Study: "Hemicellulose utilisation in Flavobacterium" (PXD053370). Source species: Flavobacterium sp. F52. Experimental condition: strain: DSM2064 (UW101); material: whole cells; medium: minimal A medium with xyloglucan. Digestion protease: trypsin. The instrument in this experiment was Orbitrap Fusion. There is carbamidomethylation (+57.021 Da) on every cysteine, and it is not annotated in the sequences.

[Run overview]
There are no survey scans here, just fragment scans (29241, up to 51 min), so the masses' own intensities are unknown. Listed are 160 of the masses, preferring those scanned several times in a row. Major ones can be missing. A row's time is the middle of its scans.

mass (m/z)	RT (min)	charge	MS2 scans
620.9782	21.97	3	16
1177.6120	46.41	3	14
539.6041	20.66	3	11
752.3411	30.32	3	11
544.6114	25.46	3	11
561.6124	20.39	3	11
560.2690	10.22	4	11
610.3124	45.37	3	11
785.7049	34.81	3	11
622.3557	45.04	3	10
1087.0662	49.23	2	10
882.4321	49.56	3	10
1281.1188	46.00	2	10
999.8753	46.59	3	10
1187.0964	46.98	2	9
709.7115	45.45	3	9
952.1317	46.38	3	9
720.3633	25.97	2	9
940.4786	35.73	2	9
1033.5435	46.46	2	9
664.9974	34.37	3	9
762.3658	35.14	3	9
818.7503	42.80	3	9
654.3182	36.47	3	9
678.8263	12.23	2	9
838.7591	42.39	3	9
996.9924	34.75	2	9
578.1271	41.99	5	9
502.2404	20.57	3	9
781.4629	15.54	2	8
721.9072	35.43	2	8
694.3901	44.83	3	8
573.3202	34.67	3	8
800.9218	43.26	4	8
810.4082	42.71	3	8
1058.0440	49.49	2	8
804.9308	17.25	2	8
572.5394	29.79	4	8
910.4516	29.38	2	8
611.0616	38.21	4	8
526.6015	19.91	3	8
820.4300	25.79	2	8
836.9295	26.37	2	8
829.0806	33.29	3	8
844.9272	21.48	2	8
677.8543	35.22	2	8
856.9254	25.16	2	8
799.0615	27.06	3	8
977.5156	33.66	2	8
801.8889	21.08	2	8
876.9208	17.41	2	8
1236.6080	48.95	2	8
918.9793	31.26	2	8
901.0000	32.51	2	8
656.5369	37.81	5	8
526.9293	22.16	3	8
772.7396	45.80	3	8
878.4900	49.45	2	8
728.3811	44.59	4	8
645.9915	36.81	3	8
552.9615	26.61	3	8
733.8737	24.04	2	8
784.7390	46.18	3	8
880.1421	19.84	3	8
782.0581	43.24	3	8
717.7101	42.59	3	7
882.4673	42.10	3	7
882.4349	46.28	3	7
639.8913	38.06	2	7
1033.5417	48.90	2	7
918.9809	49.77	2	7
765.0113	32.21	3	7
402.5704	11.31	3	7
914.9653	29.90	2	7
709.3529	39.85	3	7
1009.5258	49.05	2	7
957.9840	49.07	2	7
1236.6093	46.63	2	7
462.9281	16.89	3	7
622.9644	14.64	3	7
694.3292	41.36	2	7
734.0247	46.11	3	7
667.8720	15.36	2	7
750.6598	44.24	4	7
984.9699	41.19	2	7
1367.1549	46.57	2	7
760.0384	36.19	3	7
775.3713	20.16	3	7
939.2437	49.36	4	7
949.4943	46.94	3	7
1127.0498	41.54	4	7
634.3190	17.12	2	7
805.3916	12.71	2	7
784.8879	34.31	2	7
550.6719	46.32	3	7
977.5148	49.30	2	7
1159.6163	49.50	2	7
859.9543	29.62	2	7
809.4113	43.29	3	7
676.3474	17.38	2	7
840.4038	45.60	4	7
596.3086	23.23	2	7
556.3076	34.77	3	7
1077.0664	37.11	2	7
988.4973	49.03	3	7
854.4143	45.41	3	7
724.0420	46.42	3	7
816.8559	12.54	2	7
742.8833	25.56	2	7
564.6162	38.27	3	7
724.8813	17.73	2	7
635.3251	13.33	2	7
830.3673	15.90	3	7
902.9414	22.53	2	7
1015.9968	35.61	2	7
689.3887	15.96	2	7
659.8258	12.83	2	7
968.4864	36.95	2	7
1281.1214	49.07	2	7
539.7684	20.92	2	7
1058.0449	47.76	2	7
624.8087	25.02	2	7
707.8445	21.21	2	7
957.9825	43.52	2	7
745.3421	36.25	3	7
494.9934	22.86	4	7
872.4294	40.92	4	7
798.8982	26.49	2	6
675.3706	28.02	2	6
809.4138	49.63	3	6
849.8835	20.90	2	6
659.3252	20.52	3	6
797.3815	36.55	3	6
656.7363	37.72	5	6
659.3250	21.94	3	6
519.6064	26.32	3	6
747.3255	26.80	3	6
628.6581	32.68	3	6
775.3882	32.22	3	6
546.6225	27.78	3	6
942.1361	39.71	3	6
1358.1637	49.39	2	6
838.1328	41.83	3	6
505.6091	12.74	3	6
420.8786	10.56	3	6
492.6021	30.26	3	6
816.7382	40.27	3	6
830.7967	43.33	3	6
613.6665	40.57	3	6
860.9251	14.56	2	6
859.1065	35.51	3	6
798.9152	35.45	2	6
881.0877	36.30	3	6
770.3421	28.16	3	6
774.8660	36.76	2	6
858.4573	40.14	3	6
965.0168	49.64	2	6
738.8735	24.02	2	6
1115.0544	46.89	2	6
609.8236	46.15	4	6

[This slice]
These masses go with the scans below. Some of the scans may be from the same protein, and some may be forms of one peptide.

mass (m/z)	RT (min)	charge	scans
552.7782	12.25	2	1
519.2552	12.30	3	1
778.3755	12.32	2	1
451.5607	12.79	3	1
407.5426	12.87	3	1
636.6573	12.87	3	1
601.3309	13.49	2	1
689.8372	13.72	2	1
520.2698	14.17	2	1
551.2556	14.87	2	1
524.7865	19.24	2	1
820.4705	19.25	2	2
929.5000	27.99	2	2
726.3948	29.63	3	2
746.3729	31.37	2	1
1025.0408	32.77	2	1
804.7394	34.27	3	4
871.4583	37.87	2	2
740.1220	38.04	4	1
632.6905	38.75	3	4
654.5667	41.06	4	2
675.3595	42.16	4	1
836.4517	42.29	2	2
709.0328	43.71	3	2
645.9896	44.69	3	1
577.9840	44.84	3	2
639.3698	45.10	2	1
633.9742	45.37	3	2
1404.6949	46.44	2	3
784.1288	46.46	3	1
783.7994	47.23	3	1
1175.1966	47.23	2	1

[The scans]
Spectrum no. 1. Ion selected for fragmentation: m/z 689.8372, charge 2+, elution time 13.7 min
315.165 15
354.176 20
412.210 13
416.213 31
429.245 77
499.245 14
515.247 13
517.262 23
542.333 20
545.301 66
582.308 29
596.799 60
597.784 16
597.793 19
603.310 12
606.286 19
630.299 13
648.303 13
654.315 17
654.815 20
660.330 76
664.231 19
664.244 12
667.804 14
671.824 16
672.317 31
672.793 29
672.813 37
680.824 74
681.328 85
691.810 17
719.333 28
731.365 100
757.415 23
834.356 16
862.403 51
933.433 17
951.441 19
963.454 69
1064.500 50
Fragment matches: no assignments
Assignment: none found

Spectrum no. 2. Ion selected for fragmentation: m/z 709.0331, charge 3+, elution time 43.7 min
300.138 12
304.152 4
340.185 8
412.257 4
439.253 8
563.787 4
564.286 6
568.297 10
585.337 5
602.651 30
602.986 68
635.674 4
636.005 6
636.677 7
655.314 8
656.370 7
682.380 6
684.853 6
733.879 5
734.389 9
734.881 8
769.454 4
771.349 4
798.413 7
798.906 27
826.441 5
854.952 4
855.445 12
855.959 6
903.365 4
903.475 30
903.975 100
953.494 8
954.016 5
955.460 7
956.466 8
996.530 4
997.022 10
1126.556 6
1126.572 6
Fragment matches: no assignments
Assignment: not identified

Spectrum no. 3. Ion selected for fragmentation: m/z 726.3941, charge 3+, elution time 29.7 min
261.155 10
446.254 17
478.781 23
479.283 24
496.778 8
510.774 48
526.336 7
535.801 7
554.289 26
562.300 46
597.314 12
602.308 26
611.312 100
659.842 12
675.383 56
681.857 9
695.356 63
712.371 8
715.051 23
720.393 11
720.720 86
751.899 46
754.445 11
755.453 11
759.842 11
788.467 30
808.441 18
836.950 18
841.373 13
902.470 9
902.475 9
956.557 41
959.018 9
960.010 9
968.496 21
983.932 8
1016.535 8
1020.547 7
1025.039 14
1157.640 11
Fragment matches: 611.312 is b11 2+; 720.720 is prec-NH3 3+; 695.356 is b13 2+; 675.383 is y6; 510.774 is b9 2+; 562.300 is y5; 751.899 is b14 2+; 956.557 is y9; 788.467 is y7; 554.289 is b10 2+; 602.308 is b11-H2O 2+; 479.283 is y9 2+ isotope; 478.781 is y9 2+; 968.496 is y18 2+; 836.950 is b16 2+; 808.441 is b15 2+; 446.254 is b8 2+; 1025.039 is y19 2+; 659.842 is b12 2+; 720.393 is prec-H2O 3+; 754.445 is b7; 1157.640 is y11; 261.155 is y2; 902.475 is b17 2+; 959.018 is b18 2+; 712.371 is y13 2+; 1016.535 is y19-NH3 2+; 526.336 is b5; 535.801 is y10 2+; 1020.547 is b9
Assignment: KIGQVVEHESNPAILGMINK
Conf.: tentative
Alternatives: KLGQVVEHESNPAILGMINK [tentative]
From: Large ribosomal subunit protein uL30 (rpmD, A0AAC9D0A8, Flavobacterium anhuiense)

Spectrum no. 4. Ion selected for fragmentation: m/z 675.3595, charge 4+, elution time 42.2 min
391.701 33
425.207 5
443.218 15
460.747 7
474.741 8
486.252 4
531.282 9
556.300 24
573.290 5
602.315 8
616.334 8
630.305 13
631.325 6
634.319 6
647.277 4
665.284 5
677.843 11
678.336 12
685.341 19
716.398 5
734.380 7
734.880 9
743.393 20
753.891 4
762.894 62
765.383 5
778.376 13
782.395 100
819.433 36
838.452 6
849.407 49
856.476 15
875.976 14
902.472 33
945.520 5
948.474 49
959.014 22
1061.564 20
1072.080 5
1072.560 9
Fragment matches: 782.395 is y6; 762.894 is y13 2+; 849.407 is b7; 948.474 is b8; 819.433 is y14 2+; 391.701 is y6 2+; 902.472 is b16 2+; 556.300 is y4; 959.014 is b17 2+; 1061.564 is b9; 685.341 is y5; 443.218 is y3; 875.976 is y15 2+; 778.376 is b6; 677.843 is y11 2+; 531.282 is b9 2+; 734.880 is y12 2+ isotope; 616.334 is b11 2+; 474.741 is b8 2+; 734.380 is y12 2+; 634.319 is y10 2+; 665.284 is b5; 716.398 is b13 2+; 425.207 is b7 2+; 486.252 is int(KDEI); 647.277 is b5-H2O; 753.891 is y13-H2O 2+
Assignment: YDRETIAVLLGISKDEIPEIMHR
Conf.: firm

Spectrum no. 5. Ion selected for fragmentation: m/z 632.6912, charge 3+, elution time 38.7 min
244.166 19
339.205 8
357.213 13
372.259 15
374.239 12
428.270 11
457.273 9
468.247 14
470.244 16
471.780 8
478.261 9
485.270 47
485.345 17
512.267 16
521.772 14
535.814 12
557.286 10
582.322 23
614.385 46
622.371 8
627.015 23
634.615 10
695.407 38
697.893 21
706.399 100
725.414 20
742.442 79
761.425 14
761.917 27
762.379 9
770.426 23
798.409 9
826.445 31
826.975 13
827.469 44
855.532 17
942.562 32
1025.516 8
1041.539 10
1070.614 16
Fragment matches: 706.399 is y12 2+; 742.442 is y6; 485.270 is b4; 614.385 is y5; 695.407 is b6; 942.562 is y8; 826.445 is b7; 761.917 is y13-NH3 2+; 582.322 is b5; 627.015 is prec-NH3 3+; 770.426 is y13 2+; 697.893 is y12-NH3 2+; 725.414 is y6-NH3; 244.166 is y2; 855.532 is y7; 485.345 is y4; 470.244 is int(QPLM); 1070.614 is y9; 512.267 is b9-H2O 2+; 372.259 is y3; 468.247 is b4-NH3; 761.425 is y13-H2O 2+; 357.213 is b3; 826.975 is y14 2+; 535.814 is y9 2+; 428.270 is y7 2+; 1041.539 is b9; 457.273 is a4; 339.205 is b3-H2O; 471.780 is y8 2+
Assignment: DKLQPLMQSLQELKPK
Conf.: firm

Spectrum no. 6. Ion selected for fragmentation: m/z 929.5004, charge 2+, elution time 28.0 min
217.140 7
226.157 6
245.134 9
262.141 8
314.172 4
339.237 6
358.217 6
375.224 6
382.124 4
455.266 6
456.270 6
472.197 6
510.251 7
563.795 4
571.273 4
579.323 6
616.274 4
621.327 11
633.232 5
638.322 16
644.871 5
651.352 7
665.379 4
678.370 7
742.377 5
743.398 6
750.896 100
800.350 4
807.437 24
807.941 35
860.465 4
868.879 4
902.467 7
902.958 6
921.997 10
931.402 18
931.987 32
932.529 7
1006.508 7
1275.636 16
Fragment matches: 750.896 is y14 2+; 807.941 is y15 2+ isotope; 807.437 is y15 2+; 638.322 is y12 2+; 1275.636 is y12; 621.327 is b12 2+; 245.134 is b2; 262.141 is y2; 217.140 is a2; 1006.508 is y9; 358.217 is b3; 375.224 is y3; 339.237 is int(IPK); 455.266 is b4; 742.377 is y14-NH3 2+
Assignment: MIIPKPTASSSQLEIDK
Conf.: firm

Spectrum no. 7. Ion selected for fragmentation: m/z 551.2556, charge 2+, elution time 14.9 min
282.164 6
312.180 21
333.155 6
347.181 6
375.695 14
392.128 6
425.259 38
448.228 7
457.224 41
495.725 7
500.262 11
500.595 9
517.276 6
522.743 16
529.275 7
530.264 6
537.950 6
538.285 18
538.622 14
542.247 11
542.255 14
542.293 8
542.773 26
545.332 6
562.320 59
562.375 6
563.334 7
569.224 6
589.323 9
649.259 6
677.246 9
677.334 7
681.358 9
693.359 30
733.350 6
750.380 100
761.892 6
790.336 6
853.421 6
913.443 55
Fragment matches: 750.380 is y6; 562.320 is y4; 913.443 is y7; 457.224 is y7 2+; 425.259 is y3; 693.359 is y5; 312.180 is y2; 522.743 is y8 2+; 375.695 is y6 2+; 542.255 is prec-H2O 2+; 677.246 is b6; 733.350 is y6-NH3; 649.259 is a6; 790.336 is b7; 347.181 is y5 2+
Assignment: GMYGMHIHR
Conf.: firm
From: Phosphoribosylglycinamide formyltransferase (purN, A0A444W2G6, Flavobacterium anhuiense)

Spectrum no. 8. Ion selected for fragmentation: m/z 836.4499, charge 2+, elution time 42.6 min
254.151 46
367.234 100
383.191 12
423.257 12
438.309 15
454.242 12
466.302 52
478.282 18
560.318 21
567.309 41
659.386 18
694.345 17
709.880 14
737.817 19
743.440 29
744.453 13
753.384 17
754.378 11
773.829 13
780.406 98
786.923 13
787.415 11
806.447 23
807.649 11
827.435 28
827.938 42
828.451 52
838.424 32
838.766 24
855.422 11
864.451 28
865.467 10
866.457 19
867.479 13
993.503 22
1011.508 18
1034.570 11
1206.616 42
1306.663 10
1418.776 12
Fragment matches: 367.234 is b4; 827.938 is prec-NH3 2+; 567.309 is b6; 827.435 is prec-H2O 2+; 864.451 is y8; 478.282 is y4; 694.345 is y6; 383.191 is int(PGVE); 865.467 is b9
Assignment: IPGVEALQGITDVGFR
Conf.: good
From: Gliding motility-associated lipoprotein GldH (NU08_2938, A0A444VWS7, Flavobacterium anhuiense)

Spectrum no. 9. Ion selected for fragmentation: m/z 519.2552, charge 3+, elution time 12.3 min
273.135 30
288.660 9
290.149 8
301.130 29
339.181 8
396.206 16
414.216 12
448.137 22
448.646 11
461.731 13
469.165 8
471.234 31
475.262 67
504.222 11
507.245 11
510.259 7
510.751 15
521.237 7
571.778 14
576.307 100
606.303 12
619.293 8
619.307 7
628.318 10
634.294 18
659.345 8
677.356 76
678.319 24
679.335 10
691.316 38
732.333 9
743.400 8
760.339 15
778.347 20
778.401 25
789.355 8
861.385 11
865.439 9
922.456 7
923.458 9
Fragment matches: 576.307 is y5; 677.356 is y6; 475.262 is y4; 691.316 is b6; 471.234 is b4; 273.135 is a2; 301.130 is b2; 778.401 is y7; 778.347 is b7; 634.294 is b5; 396.206 is b3-H2O; 760.339 is b7-H2O; 571.778 is y11 2+; 461.731 is y9 2+; 414.216 is b3; 606.303 is a5; 861.385 is b8-H2O; 628.318 is y12 2+; 288.660 is y5 2+; 865.439 is y8; 290.149 is y2; 659.345 is y6-H2O; 339.181 is y6 2+; 922.456 is y9; 619.307 is y12-H2O 2+
Assignment: HYIGYGSTTTGKDR
Conf.: firm

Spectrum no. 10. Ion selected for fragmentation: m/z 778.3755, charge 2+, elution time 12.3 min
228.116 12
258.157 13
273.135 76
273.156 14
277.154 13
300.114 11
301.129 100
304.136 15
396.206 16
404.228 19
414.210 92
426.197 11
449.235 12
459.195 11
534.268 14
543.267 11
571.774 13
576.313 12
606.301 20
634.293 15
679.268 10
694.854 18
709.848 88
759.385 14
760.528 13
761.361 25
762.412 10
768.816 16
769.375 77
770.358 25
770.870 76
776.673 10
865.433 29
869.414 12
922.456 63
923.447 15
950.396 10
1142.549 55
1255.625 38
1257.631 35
The same neutral mass as scan 9, at another charge and at about the same time. Recurring here: scan 9's b2, b3, b5, y5, y8, y9 and y11 2+.
Fragment matches: 301.129 is b2; 414.210 is b3; 709.848 is y13 2+; 769.375 is prec-H2O 2+; 273.135 is a2; 922.456 is y9; 1142.549 is y11; 1255.625 is y12; 865.433 is y8; 606.301 is a5; 396.206 is b3-H2O; 634.293 is b5; 534.268 is y10-H2O 2+; 277.154 is int(YI); 571.774 is y11 2+; 576.313 is y5; 543.267 is y10 2+
Assignment: HYIGYGSTTTGKDR
Conf.: firm

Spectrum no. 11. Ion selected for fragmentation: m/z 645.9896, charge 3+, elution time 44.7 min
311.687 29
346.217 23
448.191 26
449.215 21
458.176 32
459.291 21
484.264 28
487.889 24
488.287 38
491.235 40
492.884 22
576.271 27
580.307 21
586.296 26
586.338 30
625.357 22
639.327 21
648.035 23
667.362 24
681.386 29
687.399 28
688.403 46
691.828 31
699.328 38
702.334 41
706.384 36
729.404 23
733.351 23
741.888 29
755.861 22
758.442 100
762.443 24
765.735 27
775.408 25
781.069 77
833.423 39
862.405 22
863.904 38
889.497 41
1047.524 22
Fragment matches: 758.442 is y7; 889.497 is y8; 687.399 is y6; 733.351 is b7; 459.291 is y4
Assignment: AAIDNFTQWMAVELAQK
Conf.: good
From: D-mannonate oxidoreductase (NU08_3376, A0A444VV71, Flavobacterium anhuiense)

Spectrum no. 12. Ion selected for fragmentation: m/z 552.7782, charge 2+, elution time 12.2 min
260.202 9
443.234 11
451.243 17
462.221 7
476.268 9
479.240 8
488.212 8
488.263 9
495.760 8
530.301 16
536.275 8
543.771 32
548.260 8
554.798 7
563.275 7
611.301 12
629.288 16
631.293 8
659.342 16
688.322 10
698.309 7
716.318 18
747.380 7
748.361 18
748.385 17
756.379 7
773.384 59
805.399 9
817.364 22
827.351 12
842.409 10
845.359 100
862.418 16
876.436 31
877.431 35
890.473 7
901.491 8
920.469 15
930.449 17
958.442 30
Fragment matches: 845.359 is b7; 543.771 is prec-H2O 2+; 958.442 is b8; 817.364 is a7; 716.318 is b6; 930.449 is a8; 862.418 is y7; 629.288 is b5; 827.351 is b7-H2O; 688.322 is a6; 476.268 is y4; 260.202 is y2; 488.263 is y8 2+; 488.212 is int(RDSE); 698.309 is b6-H2O
Assignment: EIDRDSELK
Conf.: good

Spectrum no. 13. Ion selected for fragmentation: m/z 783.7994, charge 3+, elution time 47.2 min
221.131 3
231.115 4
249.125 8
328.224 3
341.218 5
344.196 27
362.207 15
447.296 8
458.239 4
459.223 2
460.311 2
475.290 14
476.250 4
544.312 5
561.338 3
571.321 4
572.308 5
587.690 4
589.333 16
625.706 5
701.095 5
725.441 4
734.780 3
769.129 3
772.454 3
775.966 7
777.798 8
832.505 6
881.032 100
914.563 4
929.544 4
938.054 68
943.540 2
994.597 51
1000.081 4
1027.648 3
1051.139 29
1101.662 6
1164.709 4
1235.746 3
Fragment matches: 881.032 is y16 2+; 938.054 is y17 2+; 994.597 is y18 2+; 1051.139 is y19 2+; 344.196 is b3-H2O; 589.333 is b5; 362.207 is b3; 475.290 is b4; 777.798 is prec-H2O 3+; 249.125 is b2; 447.296 is a4; 775.966 is y14 2+; 832.505 is y15 2+; 1101.662 is y20 2+; 572.308 is b5-NH3; 341.218 is int(ILN); 701.095 is y19 3+; 725.441 is y13 2+; 231.115 is b2-H2O; 571.321 is b5-H2O; 1164.709 is y10; 914.563 is y8; 929.544 is y17-NH3 2+; 1027.648 is y9; 561.338 is a5; 734.780 is y20 3+; 1235.746 is y11; 328.224 is int(TIL); 460.311 is y4
Assignment: FTILNPLTTIAHINNILSIIK
Conf.: firm

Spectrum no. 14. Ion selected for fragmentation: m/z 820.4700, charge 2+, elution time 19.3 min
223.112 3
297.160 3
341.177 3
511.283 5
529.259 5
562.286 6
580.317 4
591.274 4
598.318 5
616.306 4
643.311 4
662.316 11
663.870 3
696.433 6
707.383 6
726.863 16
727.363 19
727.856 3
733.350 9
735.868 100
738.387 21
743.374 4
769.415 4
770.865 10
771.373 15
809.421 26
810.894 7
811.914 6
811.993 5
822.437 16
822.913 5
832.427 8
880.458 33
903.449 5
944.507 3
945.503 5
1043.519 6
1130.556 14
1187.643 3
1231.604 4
Fragment matches: 696.433 is b7; 707.383 is y15 2+; 511.283 is b11-NH3 2+; 944.507 is y10
Assignment: IIAGVNKPSTGSISAPK
Conf.: tentative

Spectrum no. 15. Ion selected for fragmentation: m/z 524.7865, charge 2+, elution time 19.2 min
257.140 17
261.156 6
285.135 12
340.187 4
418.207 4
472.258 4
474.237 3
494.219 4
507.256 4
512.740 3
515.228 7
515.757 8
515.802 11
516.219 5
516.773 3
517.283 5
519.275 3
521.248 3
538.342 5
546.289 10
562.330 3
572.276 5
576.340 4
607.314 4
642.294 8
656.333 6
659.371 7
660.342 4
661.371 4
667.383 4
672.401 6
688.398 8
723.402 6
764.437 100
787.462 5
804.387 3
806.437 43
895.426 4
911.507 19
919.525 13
Fragment matches: 764.437 is y6; 911.507 is y7; 257.140 is a2; 285.135 is b2; 538.342 is y4; 667.383 is y5; 340.187 is int(PEI)
Assignment: HFPEIIHR
Conf.: good
From: Phosphoribosylglycinamide formyltransferase (purN, A0A444W2G6, Flavobacterium anhuiense)
Probably mixed in: KIFLGEVNK, charge 2, m/z 524.31; its peaks: 261.156 is y2; 546.289 is y5; 659.371 is y6; 688.398 is b6; 787.462 is b7; 806.437 is y7; 919.525 is y8

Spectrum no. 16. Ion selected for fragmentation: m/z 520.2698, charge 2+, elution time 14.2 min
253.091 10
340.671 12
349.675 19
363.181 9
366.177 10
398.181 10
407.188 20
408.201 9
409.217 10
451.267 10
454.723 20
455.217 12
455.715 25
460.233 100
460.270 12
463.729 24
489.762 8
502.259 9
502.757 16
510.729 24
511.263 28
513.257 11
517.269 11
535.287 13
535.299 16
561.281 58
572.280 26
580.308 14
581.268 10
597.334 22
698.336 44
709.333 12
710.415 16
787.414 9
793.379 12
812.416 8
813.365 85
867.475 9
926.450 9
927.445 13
Fragment matches: 460.233 is y4; 813.365 is y7; 561.281 is y5; 698.336 is y6; 511.263 is prec-H2O 2+; 463.729 is y8 2+; 407.188 is y7 2+; 454.723 is y8-H2O 2+; 349.675 is y6 2+; 580.308 is b5; 455.217 is y8-NH3 2+; 340.671 is y6-H2O 2+; 366.177 is int(IDH); 398.181 is y7-H2O 2+; 253.091 is int(DH); 926.450 is y8; 363.181 is y3
Assignment: IIDHTPMGR
Conf.: firm
From: D-mannonate oxidoreductase (NU08_3376, A0A444VV71, Flavobacterium anhuiense)

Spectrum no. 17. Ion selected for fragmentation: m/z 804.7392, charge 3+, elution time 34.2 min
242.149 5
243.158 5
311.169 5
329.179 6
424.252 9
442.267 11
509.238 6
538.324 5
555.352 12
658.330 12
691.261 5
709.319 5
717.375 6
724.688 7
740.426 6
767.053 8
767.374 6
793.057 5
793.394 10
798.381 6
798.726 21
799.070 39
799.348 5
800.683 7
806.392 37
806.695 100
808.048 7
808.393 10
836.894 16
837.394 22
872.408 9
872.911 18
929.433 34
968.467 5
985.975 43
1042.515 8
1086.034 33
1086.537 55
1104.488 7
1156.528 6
Fragment matches: 1086.537 is y20 2+ isotope; 985.975 is y18 2+; 799.070 is prec-NH3 3+; 929.433 is y17 2+; 1086.034 is y20 2+; 837.394 is y15 2+ isotope; 798.726 is prec-H2O 3+; 872.911 is y16 2+ isotope; 836.894 is y15 2+; 658.330 is y11 2+; 555.352 is b5; 442.267 is b4; 808.393 is y14 2+; 872.408 is y16 2+; 424.252 is b4-H2O; 1042.515 is y19 2+; 717.375 is y6; 740.426 is b7; 329.179 is b3; 968.467 is y8; 242.149 is b2; 538.324 is b5-NH3; 311.169 is b3-H2O
Assignment: LQSILNAGGENYAIHNPSTWAR
Conf.: good

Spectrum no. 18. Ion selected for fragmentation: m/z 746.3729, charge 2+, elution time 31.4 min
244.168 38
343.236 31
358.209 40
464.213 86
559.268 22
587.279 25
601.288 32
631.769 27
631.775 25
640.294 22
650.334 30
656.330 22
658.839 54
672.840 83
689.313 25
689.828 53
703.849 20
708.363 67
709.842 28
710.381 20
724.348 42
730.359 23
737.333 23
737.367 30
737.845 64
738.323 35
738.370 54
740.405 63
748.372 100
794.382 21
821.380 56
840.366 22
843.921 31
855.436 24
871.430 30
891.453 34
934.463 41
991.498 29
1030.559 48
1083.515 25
Fragment matches: 672.840 is y11 2+; 358.209 is y3; 891.453 is y7; 601.288 is b5; 737.367 is prec-H2O 2+
Assignment: FPENIIEQYPNK
Conf.: good
From: Phosphoribosylglycinamide formyltransferase (purN, A0A444W2G6, Flavobacterium anhuiense)

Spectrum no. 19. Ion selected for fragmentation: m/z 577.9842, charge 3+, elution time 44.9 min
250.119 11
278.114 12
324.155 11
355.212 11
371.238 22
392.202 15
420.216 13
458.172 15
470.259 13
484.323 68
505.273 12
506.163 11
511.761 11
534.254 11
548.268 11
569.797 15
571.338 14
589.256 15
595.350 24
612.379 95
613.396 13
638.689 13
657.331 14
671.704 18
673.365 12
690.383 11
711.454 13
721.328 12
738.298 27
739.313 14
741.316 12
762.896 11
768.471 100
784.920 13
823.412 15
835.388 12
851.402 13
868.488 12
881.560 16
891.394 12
Fragment matches: 768.471 is y7; 612.379 is y5; 484.323 is y4; 595.350 is y5-NH3; 371.238 is y3; 881.560 is y8; 851.402 is b7; 711.454 is y6; 278.114 is b2; 250.119 is a2
Assignment: YNIMSEILGVQIPVR
Conf.: firm

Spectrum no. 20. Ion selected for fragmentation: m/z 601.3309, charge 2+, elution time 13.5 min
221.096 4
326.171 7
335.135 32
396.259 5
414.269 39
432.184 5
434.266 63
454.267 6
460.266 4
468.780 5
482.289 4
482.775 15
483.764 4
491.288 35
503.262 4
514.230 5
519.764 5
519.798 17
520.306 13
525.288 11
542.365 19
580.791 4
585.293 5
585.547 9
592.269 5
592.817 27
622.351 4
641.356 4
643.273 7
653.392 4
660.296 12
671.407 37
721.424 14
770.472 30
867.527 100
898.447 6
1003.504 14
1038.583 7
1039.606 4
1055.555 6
Fragment matches: 867.527 is y8; 434.266 is y8 2+; 414.269 is y4; 671.407 is y6; 491.288 is y9 2+; 335.135 is b3; 770.472 is y7; 592.817 is prec-NH3 2+; 542.365 is y5; 519.798 is y10 2+; 482.775 is y9-NH3 2+; 660.296 is b6; 1038.583 is y10; 326.171 is int(PVE); 643.273 is b6-NH3; 1055.555 is b10; 454.267 is int(PVEK); 514.230 is b5-NH3; 519.764 is b10-NH3 2+; 396.259 is y4-H2O; 432.184 is b4; 622.351 is int(PVEKPA); 482.289 is y9-H2O 2+; 653.392 is y6-H2O
Assignment: YGNPVEKPAVK
Conf.: firm

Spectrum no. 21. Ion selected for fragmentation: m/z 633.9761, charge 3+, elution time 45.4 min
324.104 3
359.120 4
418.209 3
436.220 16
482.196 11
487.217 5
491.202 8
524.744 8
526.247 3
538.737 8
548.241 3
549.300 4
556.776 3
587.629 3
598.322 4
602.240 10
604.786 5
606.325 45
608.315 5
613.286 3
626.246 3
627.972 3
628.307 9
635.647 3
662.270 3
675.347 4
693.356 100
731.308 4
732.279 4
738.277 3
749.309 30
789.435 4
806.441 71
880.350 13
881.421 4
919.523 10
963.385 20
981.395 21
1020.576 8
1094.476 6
Fragment matches: 693.356 is y7; 806.441 is y8; 606.325 is y6; 749.309 is b6; 981.395 is b8; 963.385 is b8-H2O; 436.220 is y4; 880.350 is b7; 482.196 is b8-H2O 2+; 919.523 is y9; 602.240 is b5; 628.307 is prec-NH3 3+; 1020.576 is y10; 538.737 is b9-H2O 2+; 491.202 is b8 2+; 1094.476 is b9; 487.217 is b4; 359.120 is int(NED); 732.279 is b6-NH3; 549.300 is y5; 675.347 is y7-H2O; 418.209 is y4-H2O; 627.972 is prec-H2O 3+
Assignment: DKNEDFMTILSGIMGTK
Conf.: firm
From: a variant or close relative of 1-acyl-sn-glycerol-3-phosphate acyltransferase (SAMN02927916_0666, A0ABY0L8P9, Flavobacterium anhuiense)

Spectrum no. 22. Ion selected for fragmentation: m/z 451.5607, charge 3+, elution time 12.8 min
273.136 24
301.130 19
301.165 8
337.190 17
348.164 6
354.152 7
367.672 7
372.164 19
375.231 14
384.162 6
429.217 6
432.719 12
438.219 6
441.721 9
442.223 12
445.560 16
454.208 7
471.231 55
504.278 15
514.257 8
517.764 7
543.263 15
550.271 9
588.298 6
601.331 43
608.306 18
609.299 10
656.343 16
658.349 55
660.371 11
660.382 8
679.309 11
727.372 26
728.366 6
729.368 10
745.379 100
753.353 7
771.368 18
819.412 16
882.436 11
Fragment matches: 745.379 is y7; 658.349 is y6; 471.231 is b4; 601.331 is y5; 727.372 is y7-H2O; 273.136 is a2; 372.164 is b3; 301.130 is b2; 608.306 is y11 2+; 445.560 is prec-H2O 3+; 504.278 is y4; 375.231 is y3; 432.719 is y8-H2O 2+; 882.436 is y8; 441.721 is y8 2+; 301.165 is y5 2+; 367.672 is b7-H2O 2+; 517.764 is y10-H2O 2+; 354.152 is b3-H2O; 348.164 is b6 2+
Assignment: HYAVHSGPESLR
Conf.: firm
From: Xylan 1,4-beta-xylosidase (xyl3A_1, A0AAC9D234, Flavobacterium anhuiense)

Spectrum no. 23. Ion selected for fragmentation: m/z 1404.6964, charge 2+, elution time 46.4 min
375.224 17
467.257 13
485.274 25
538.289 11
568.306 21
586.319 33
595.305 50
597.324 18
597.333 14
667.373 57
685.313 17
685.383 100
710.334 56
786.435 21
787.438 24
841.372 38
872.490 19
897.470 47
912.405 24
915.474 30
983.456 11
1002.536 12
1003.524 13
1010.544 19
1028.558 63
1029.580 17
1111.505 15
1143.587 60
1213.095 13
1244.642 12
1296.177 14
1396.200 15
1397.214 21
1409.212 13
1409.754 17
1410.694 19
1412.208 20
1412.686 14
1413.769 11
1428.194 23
Fragment matches: 685.383 is b8; 1028.558 is b11; 1143.587 is b12; 667.373 is b8-H2O; 710.334 is y6; 595.305 is y5; 897.470 is b10-H2O; 841.372 is y7; 586.319 is b7; 915.474 is b10; 485.274 is b6; 912.405 is y8; 786.435 is b9; 568.306 is b7-H2O; 1010.544 is b11-H2O; 375.224 is y3; 1111.505 is y10; 1396.200 is prec-NH3 2+; 467.257 is b6-H2O; 538.289 is y4; 983.456 is y9
Assignment: GAGSIVTVTEIDPICALQAAMDGYEVK
Conf.: firm
From: Adenosylhomocysteinase (ahcY, A0A444VU27, Flavobacterium anhuiense)

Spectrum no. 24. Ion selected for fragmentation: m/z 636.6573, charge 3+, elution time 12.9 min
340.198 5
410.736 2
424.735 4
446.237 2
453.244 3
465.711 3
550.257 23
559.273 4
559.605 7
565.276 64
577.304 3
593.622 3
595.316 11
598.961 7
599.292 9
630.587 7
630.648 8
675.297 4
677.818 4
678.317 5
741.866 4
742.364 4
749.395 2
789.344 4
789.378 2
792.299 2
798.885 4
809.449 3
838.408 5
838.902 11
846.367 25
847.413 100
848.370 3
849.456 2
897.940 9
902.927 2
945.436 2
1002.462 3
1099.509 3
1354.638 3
Fragment matches: 847.413 is y17 2+; 565.276 is y17 3+; 846.367 is y8; 550.257 is y11 2+; 838.902 is y17-NH3 2+; 595.316 is int(PNKPGT); 599.292 is y18 3+ isotope; 897.940 is y18 2+; 630.648 is prec-H2O 3+; 598.961 is y18 3+; 340.198 is int(PNK); 678.317 is y14 2+ isotope; 838.408 is y17-H2O 2+; 742.364 is y15 2+ isotope; 677.818 is y14 2+; 798.885 is y16 2+; 741.866 is y15 2+; 675.297 is y6; 789.344 is y7; 1354.638 is y14; 809.449 is b8; 1002.462 is y10; 1099.509 is y11; 446.237 is y4; 945.436 is y9
Assignment: ITPNKPGTPGVGNNN(+0.98)NANK
Conf.: tentative
Alternatives: ITPNKPGTPGVGNN(+0.98)NNANK [speculative]; ITPNKPGTPGVGN(+0.98)NNNANK [speculative]; ITPNKPGTPGVGNNNNAN(+0.98)K [speculative]

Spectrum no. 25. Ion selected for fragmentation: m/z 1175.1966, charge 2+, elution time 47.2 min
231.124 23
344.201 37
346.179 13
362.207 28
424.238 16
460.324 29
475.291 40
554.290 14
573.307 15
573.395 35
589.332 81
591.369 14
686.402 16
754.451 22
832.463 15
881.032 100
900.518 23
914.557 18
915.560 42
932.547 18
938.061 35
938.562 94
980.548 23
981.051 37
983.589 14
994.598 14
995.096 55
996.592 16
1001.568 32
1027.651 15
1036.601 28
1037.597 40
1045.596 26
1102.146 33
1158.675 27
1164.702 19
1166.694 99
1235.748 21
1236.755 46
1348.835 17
Same neutral mass as scan 13, in a different charge state and at about the same time. Shared peaks include scan 13's b5, y8, y9, y10, y11, y16 2+, y17 2+ and y18 2+.
Fragment matches: 881.032 is y16 2+; 1166.694 is prec-NH3 2+; 589.332 is b5; 475.291 is b4; 344.201 is b3-H2O; 981.051 is b18-NH3 2+ isotope; 938.061 is y17 2+; 573.395 is y5; 1102.146 is b20 2+; 1001.568 is b9; 1036.601 is b19-H2O 2+; 362.207 is b3; 1045.596 is b19 2+; 900.518 is b8; 980.548 is b18-NH3 2+; 1235.748 is y11; 1164.702 is y10; 914.557 is y8; 1348.835 is y12; 832.463 is b15 2+; 1027.651 is y9; 994.598 is y18 2+
Assignment: FTILNPLTTIAHINNILSIIK
Conf.: firm

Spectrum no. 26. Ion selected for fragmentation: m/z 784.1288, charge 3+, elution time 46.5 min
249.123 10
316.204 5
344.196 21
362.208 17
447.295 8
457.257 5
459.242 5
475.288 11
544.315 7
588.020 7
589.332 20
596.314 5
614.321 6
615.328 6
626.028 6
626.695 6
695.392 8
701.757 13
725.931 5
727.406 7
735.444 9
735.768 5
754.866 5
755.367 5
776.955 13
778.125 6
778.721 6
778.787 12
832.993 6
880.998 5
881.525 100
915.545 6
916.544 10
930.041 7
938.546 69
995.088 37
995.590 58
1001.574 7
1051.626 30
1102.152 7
Fragment matches: 881.525 is y16 2+; 938.546 is y17 2+; 995.590 is y18 2+ isotope; 995.088 is y18 2+; 1051.626 is y19 2+; 344.196 is b3-H2O; 589.332 is b5; 362.208 is b3; 475.288 is b4; 249.123 is b2; 447.295 is a4; 1102.152 is y20 2+; 1001.574 is b9; 930.041 is y17-NH3 2+; 832.993 is y15 2+; 778.125 is prec-H2O 3+; 915.545 is y8; 725.931 is y13 2+
Assignment: FTILNPLTTIAHINN(+0.98)ILSIIK
Conf.: tentative
Alternatives: FTILNPLTTIAHIN(+0.98)NILSIIK [tentative]

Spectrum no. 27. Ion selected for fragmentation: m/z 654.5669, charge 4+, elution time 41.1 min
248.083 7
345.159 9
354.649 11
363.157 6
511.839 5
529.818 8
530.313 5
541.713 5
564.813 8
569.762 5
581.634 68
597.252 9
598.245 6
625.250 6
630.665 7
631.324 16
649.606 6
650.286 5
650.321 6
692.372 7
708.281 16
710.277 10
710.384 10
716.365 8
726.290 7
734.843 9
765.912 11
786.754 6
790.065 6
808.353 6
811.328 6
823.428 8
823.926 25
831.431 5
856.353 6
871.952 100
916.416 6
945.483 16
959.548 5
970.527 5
Fragment matches: 871.952 is y14 2+; 581.634 is y14 3+; 708.281 is b6-H2O; 945.483 is y15 2+; 765.912 is y12 2+; 597.252 is a5; 823.428 is y13 2+; 529.818 is y8 2+; 716.365 is y11 2+; 726.290 is b6; 630.665 is y15 3+; 650.321 is prec-NH3 4+; 625.250 is b5; 856.353 is b7-NH3
Assignment: TMMNFTFPDVEDEVWKEQLKK
Conf.: good
From: 1-acyl-sn-glycerol-3-phosphate acyltransferase (SAMN02927916_0666, A0ABY0L8P9, Flavobacterium anhuiense)

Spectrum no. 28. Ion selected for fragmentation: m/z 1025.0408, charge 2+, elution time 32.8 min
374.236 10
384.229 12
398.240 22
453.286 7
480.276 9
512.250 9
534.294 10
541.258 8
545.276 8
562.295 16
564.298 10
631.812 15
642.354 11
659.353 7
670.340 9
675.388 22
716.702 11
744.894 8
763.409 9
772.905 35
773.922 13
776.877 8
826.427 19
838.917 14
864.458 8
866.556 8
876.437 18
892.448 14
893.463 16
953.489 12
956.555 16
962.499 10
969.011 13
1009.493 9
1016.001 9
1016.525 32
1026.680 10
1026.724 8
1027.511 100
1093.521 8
Fragment matches: 772.905 is b15 2+; 1016.525 is prec-NH3 2+; 398.240 is b4; 675.388 is y6; 826.427 is y15 2+; 956.555 is y9; 562.295 is y5; 892.448 is b8; 374.236 is y3; 480.276 is b5-NH3; 763.409 is b7; 1093.521 is b10; 864.458 is a8; 545.276 is y5-NH3
Assignment: IGQVVEHESNPAILGMINK
Conf.: tentative
Alternatives: LGQVVEHESNPAILGMINK [tentative]
From: Large ribosomal subunit protein uL30 (rpmD, A0AAC9D0A8, Flavobacterium anhuiense)

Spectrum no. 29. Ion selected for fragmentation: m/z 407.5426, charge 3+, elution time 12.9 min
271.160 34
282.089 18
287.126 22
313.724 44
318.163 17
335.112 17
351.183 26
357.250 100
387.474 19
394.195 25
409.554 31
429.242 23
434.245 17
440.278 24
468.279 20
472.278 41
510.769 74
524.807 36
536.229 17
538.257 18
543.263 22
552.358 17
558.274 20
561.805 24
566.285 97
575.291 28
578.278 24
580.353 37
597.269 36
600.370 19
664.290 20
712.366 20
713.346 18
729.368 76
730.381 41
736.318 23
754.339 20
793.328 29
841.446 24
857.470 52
Fragment matches: 357.250 is y3; 566.285 is y9-H2O 2+; 729.368 is y6; 510.769 is y8 2+; 857.470 is y7; 575.291 is y9 2+; 736.318 is b6; 429.242 is y7 2+; 468.279 is y4-NH3
Assignment: AEYKDEQPLK
Conf.: firm
From: Adenosylhomocysteinase (ahcY, A0A444VU27, Flavobacterium anhuiense)

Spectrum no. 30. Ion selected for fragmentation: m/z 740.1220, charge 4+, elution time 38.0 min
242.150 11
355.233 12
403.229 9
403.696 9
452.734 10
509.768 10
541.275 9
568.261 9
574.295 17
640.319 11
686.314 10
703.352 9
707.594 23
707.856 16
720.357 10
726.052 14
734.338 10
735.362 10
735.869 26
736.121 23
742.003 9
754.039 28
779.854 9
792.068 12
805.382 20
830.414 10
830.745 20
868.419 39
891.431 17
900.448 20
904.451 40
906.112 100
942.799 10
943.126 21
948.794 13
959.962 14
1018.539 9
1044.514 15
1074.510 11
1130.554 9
Fragment matches: no assignments
Assignment: none found

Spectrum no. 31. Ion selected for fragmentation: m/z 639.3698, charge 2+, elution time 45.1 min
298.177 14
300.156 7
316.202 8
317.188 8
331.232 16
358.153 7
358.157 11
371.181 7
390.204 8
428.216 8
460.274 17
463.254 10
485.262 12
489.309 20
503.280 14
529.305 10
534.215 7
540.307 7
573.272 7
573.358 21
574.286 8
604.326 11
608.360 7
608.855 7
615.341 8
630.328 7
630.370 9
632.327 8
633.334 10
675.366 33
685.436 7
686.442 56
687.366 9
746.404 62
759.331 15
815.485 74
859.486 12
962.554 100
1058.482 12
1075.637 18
Fragment matches: 962.554 is y8; 815.485 is y7; 686.442 is y6; 573.358 is y5; 1075.637 is y9; 460.274 is y4; 331.232 is y3; 298.177 is b3-H2O; 485.262 is int(ELLE); 463.254 is b4; 630.370 is prec-H2O 2+; 687.366 is b6-H2O; 390.204 is int(LFE); 574.286 is b5-H2O
Assignment: TTLFELLEIAK
Conf.: firm

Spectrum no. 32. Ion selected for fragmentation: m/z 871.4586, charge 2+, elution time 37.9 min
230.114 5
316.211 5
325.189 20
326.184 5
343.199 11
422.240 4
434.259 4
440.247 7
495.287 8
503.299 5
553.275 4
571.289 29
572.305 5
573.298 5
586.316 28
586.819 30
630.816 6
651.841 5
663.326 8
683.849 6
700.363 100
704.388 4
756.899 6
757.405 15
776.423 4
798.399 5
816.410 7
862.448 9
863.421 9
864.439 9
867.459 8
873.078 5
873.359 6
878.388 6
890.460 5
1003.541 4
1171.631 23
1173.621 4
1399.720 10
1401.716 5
Fragment matches: 700.363 is y13 2+; 586.819 is y11 2+ isotope; 571.289 is b6; 586.316 is y11 2+; 1171.631 is y11; 325.189 is b4-H2O; 343.199 is b4; 1399.720 is y13; 862.448 is prec-H2O 2+; 663.326 is y6; 440.247 is b5; 756.899 is y14 2+; 230.114 is b3; 890.460 is y8; 651.841 is y12 2+; 553.275 is b6-H2O; 1003.541 is y9; 422.240 is b5-H2O; 434.259 is y4; 776.423 is y7
Assignment: AGTLPMPAININDSVTK
Conf.: firm
From: Adenosylhomocysteinase (ahcY, A0A444VU27, Flavobacterium anhuiense)

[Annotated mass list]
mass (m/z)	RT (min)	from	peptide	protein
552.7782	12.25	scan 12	EIDRDSELK	-
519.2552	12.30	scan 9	HYIGYGSTTTGKDR	-
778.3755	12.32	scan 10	HYIGYGSTTTGKDR	-
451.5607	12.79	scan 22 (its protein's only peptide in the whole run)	HYAVHSGPESLR	Xylan 1,4-beta-xylosidase (A0AAC9D234) (rests on one peptide)
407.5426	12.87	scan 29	AEYKDEQPLK	ahcY
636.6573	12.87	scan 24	ITPNKPGTPGVGNNN(+0.98)NANK (site uncertain)	-
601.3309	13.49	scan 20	YGNPVEKPAVK	-
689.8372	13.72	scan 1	unassigned	-
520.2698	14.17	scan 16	IIDHTPMGR	D-mannonate oxidoreductase (A0A444VV71)
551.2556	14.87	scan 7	GMYGMHIHR	purN
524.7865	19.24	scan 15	HFPEIIHR	purN
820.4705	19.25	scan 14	IIAGVNKPSTGSISAPK (uncertain)	-
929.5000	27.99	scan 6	MIIPKPTASSSQLEIDK	-
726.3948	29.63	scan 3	KIGQVVEHESNPAILGMINK (I or L uncertain)	rpmD
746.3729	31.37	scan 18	FPENIIEQYPNK	purN
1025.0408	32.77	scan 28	IGQVVEHESNPAILGMINK (I or L uncertain)	rpmD
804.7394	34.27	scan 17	LQSILNAGGENYAIHNPSTWAR	-
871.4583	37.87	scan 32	AGTLPMPAININDSVTK	ahcY
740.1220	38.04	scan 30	unassigned	-
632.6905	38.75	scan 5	DKLQPLMQSLQELKPK	-
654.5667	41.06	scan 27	TMMNFTFPDVEDEVWKEQLKK	1-acyl-sn-glycerol-3-phosphate acyltransferase (A0ABY0L8P9)
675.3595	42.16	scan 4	YDRETIAVLLGISKDEIPEIMHR	-
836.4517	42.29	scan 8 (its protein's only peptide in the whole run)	IPGVEALQGITDVGFR	Gliding motility-associated lipoprotein GldH (A0A444VWS7) (rests on one peptide)
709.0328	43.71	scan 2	unassigned	-
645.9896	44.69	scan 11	AAIDNFTQWMAVELAQK	D-mannonate oxidoreductase (A0A444VV71)
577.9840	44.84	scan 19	YNIMSEILGVQIPVR	-
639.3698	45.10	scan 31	TTLFELLEIAK	-
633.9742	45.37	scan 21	DKNEDFMTILSGIMGTK	a variant or close relative of 1-acyl-sn-glycerol-3-phosphate acyltransferase (A0ABY0L8P9)
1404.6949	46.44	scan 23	GAGSIVTVTEIDPICALQAAMDGYEVK	ahcY
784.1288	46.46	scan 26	FTILNPLTTIAHINN(+0.98)ILSIIK (site uncertain)	-
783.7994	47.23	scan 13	FTILNPLTTIAHINNILSIIK	-
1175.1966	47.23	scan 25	FTILNPLTTIAHINNILSIIK	-

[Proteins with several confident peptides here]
- Scans 3 and 28: 2 peptides of Large ribosomal subunit protein uL30 (rpmD, A0AAC9D0A8, Flavobacterium anhuiense). These scans cover residues 30-49 of its 60 residues.
- Scans 7, 15 and 18: 3 peptides of Phosphoribosylglycinamide formyltransferase (purN, A0A444W2G6, Flavobacterium anhuiense). These scans cover residues 87-98, 114-122 and 176-183 of its 187 residues.
- Scans 11 and 16: 2 peptides of D-mannonate oxidoreductase (NU08_3376, A0A444VV71, Flavobacterium anhuiense). These scans cover residues 170-186 and 224-232 of its 270 residues.
- Scans 21 and 27: 2 peptides of 1-acyl-sn-glycerol-3-phosphate acyltransferase (SAMN02927916_0666, A0ABY0L8P9, Flavobacterium anhuiense) or of its close relatives.
- Scans 23, 29 and 32: 3 peptides of Adenosylhomocysteinase (ahcY, A0A444VU27, Flavobacterium anhuiense). These scans cover residues 41-50, 176-192 and 240-266 of its 438 residues.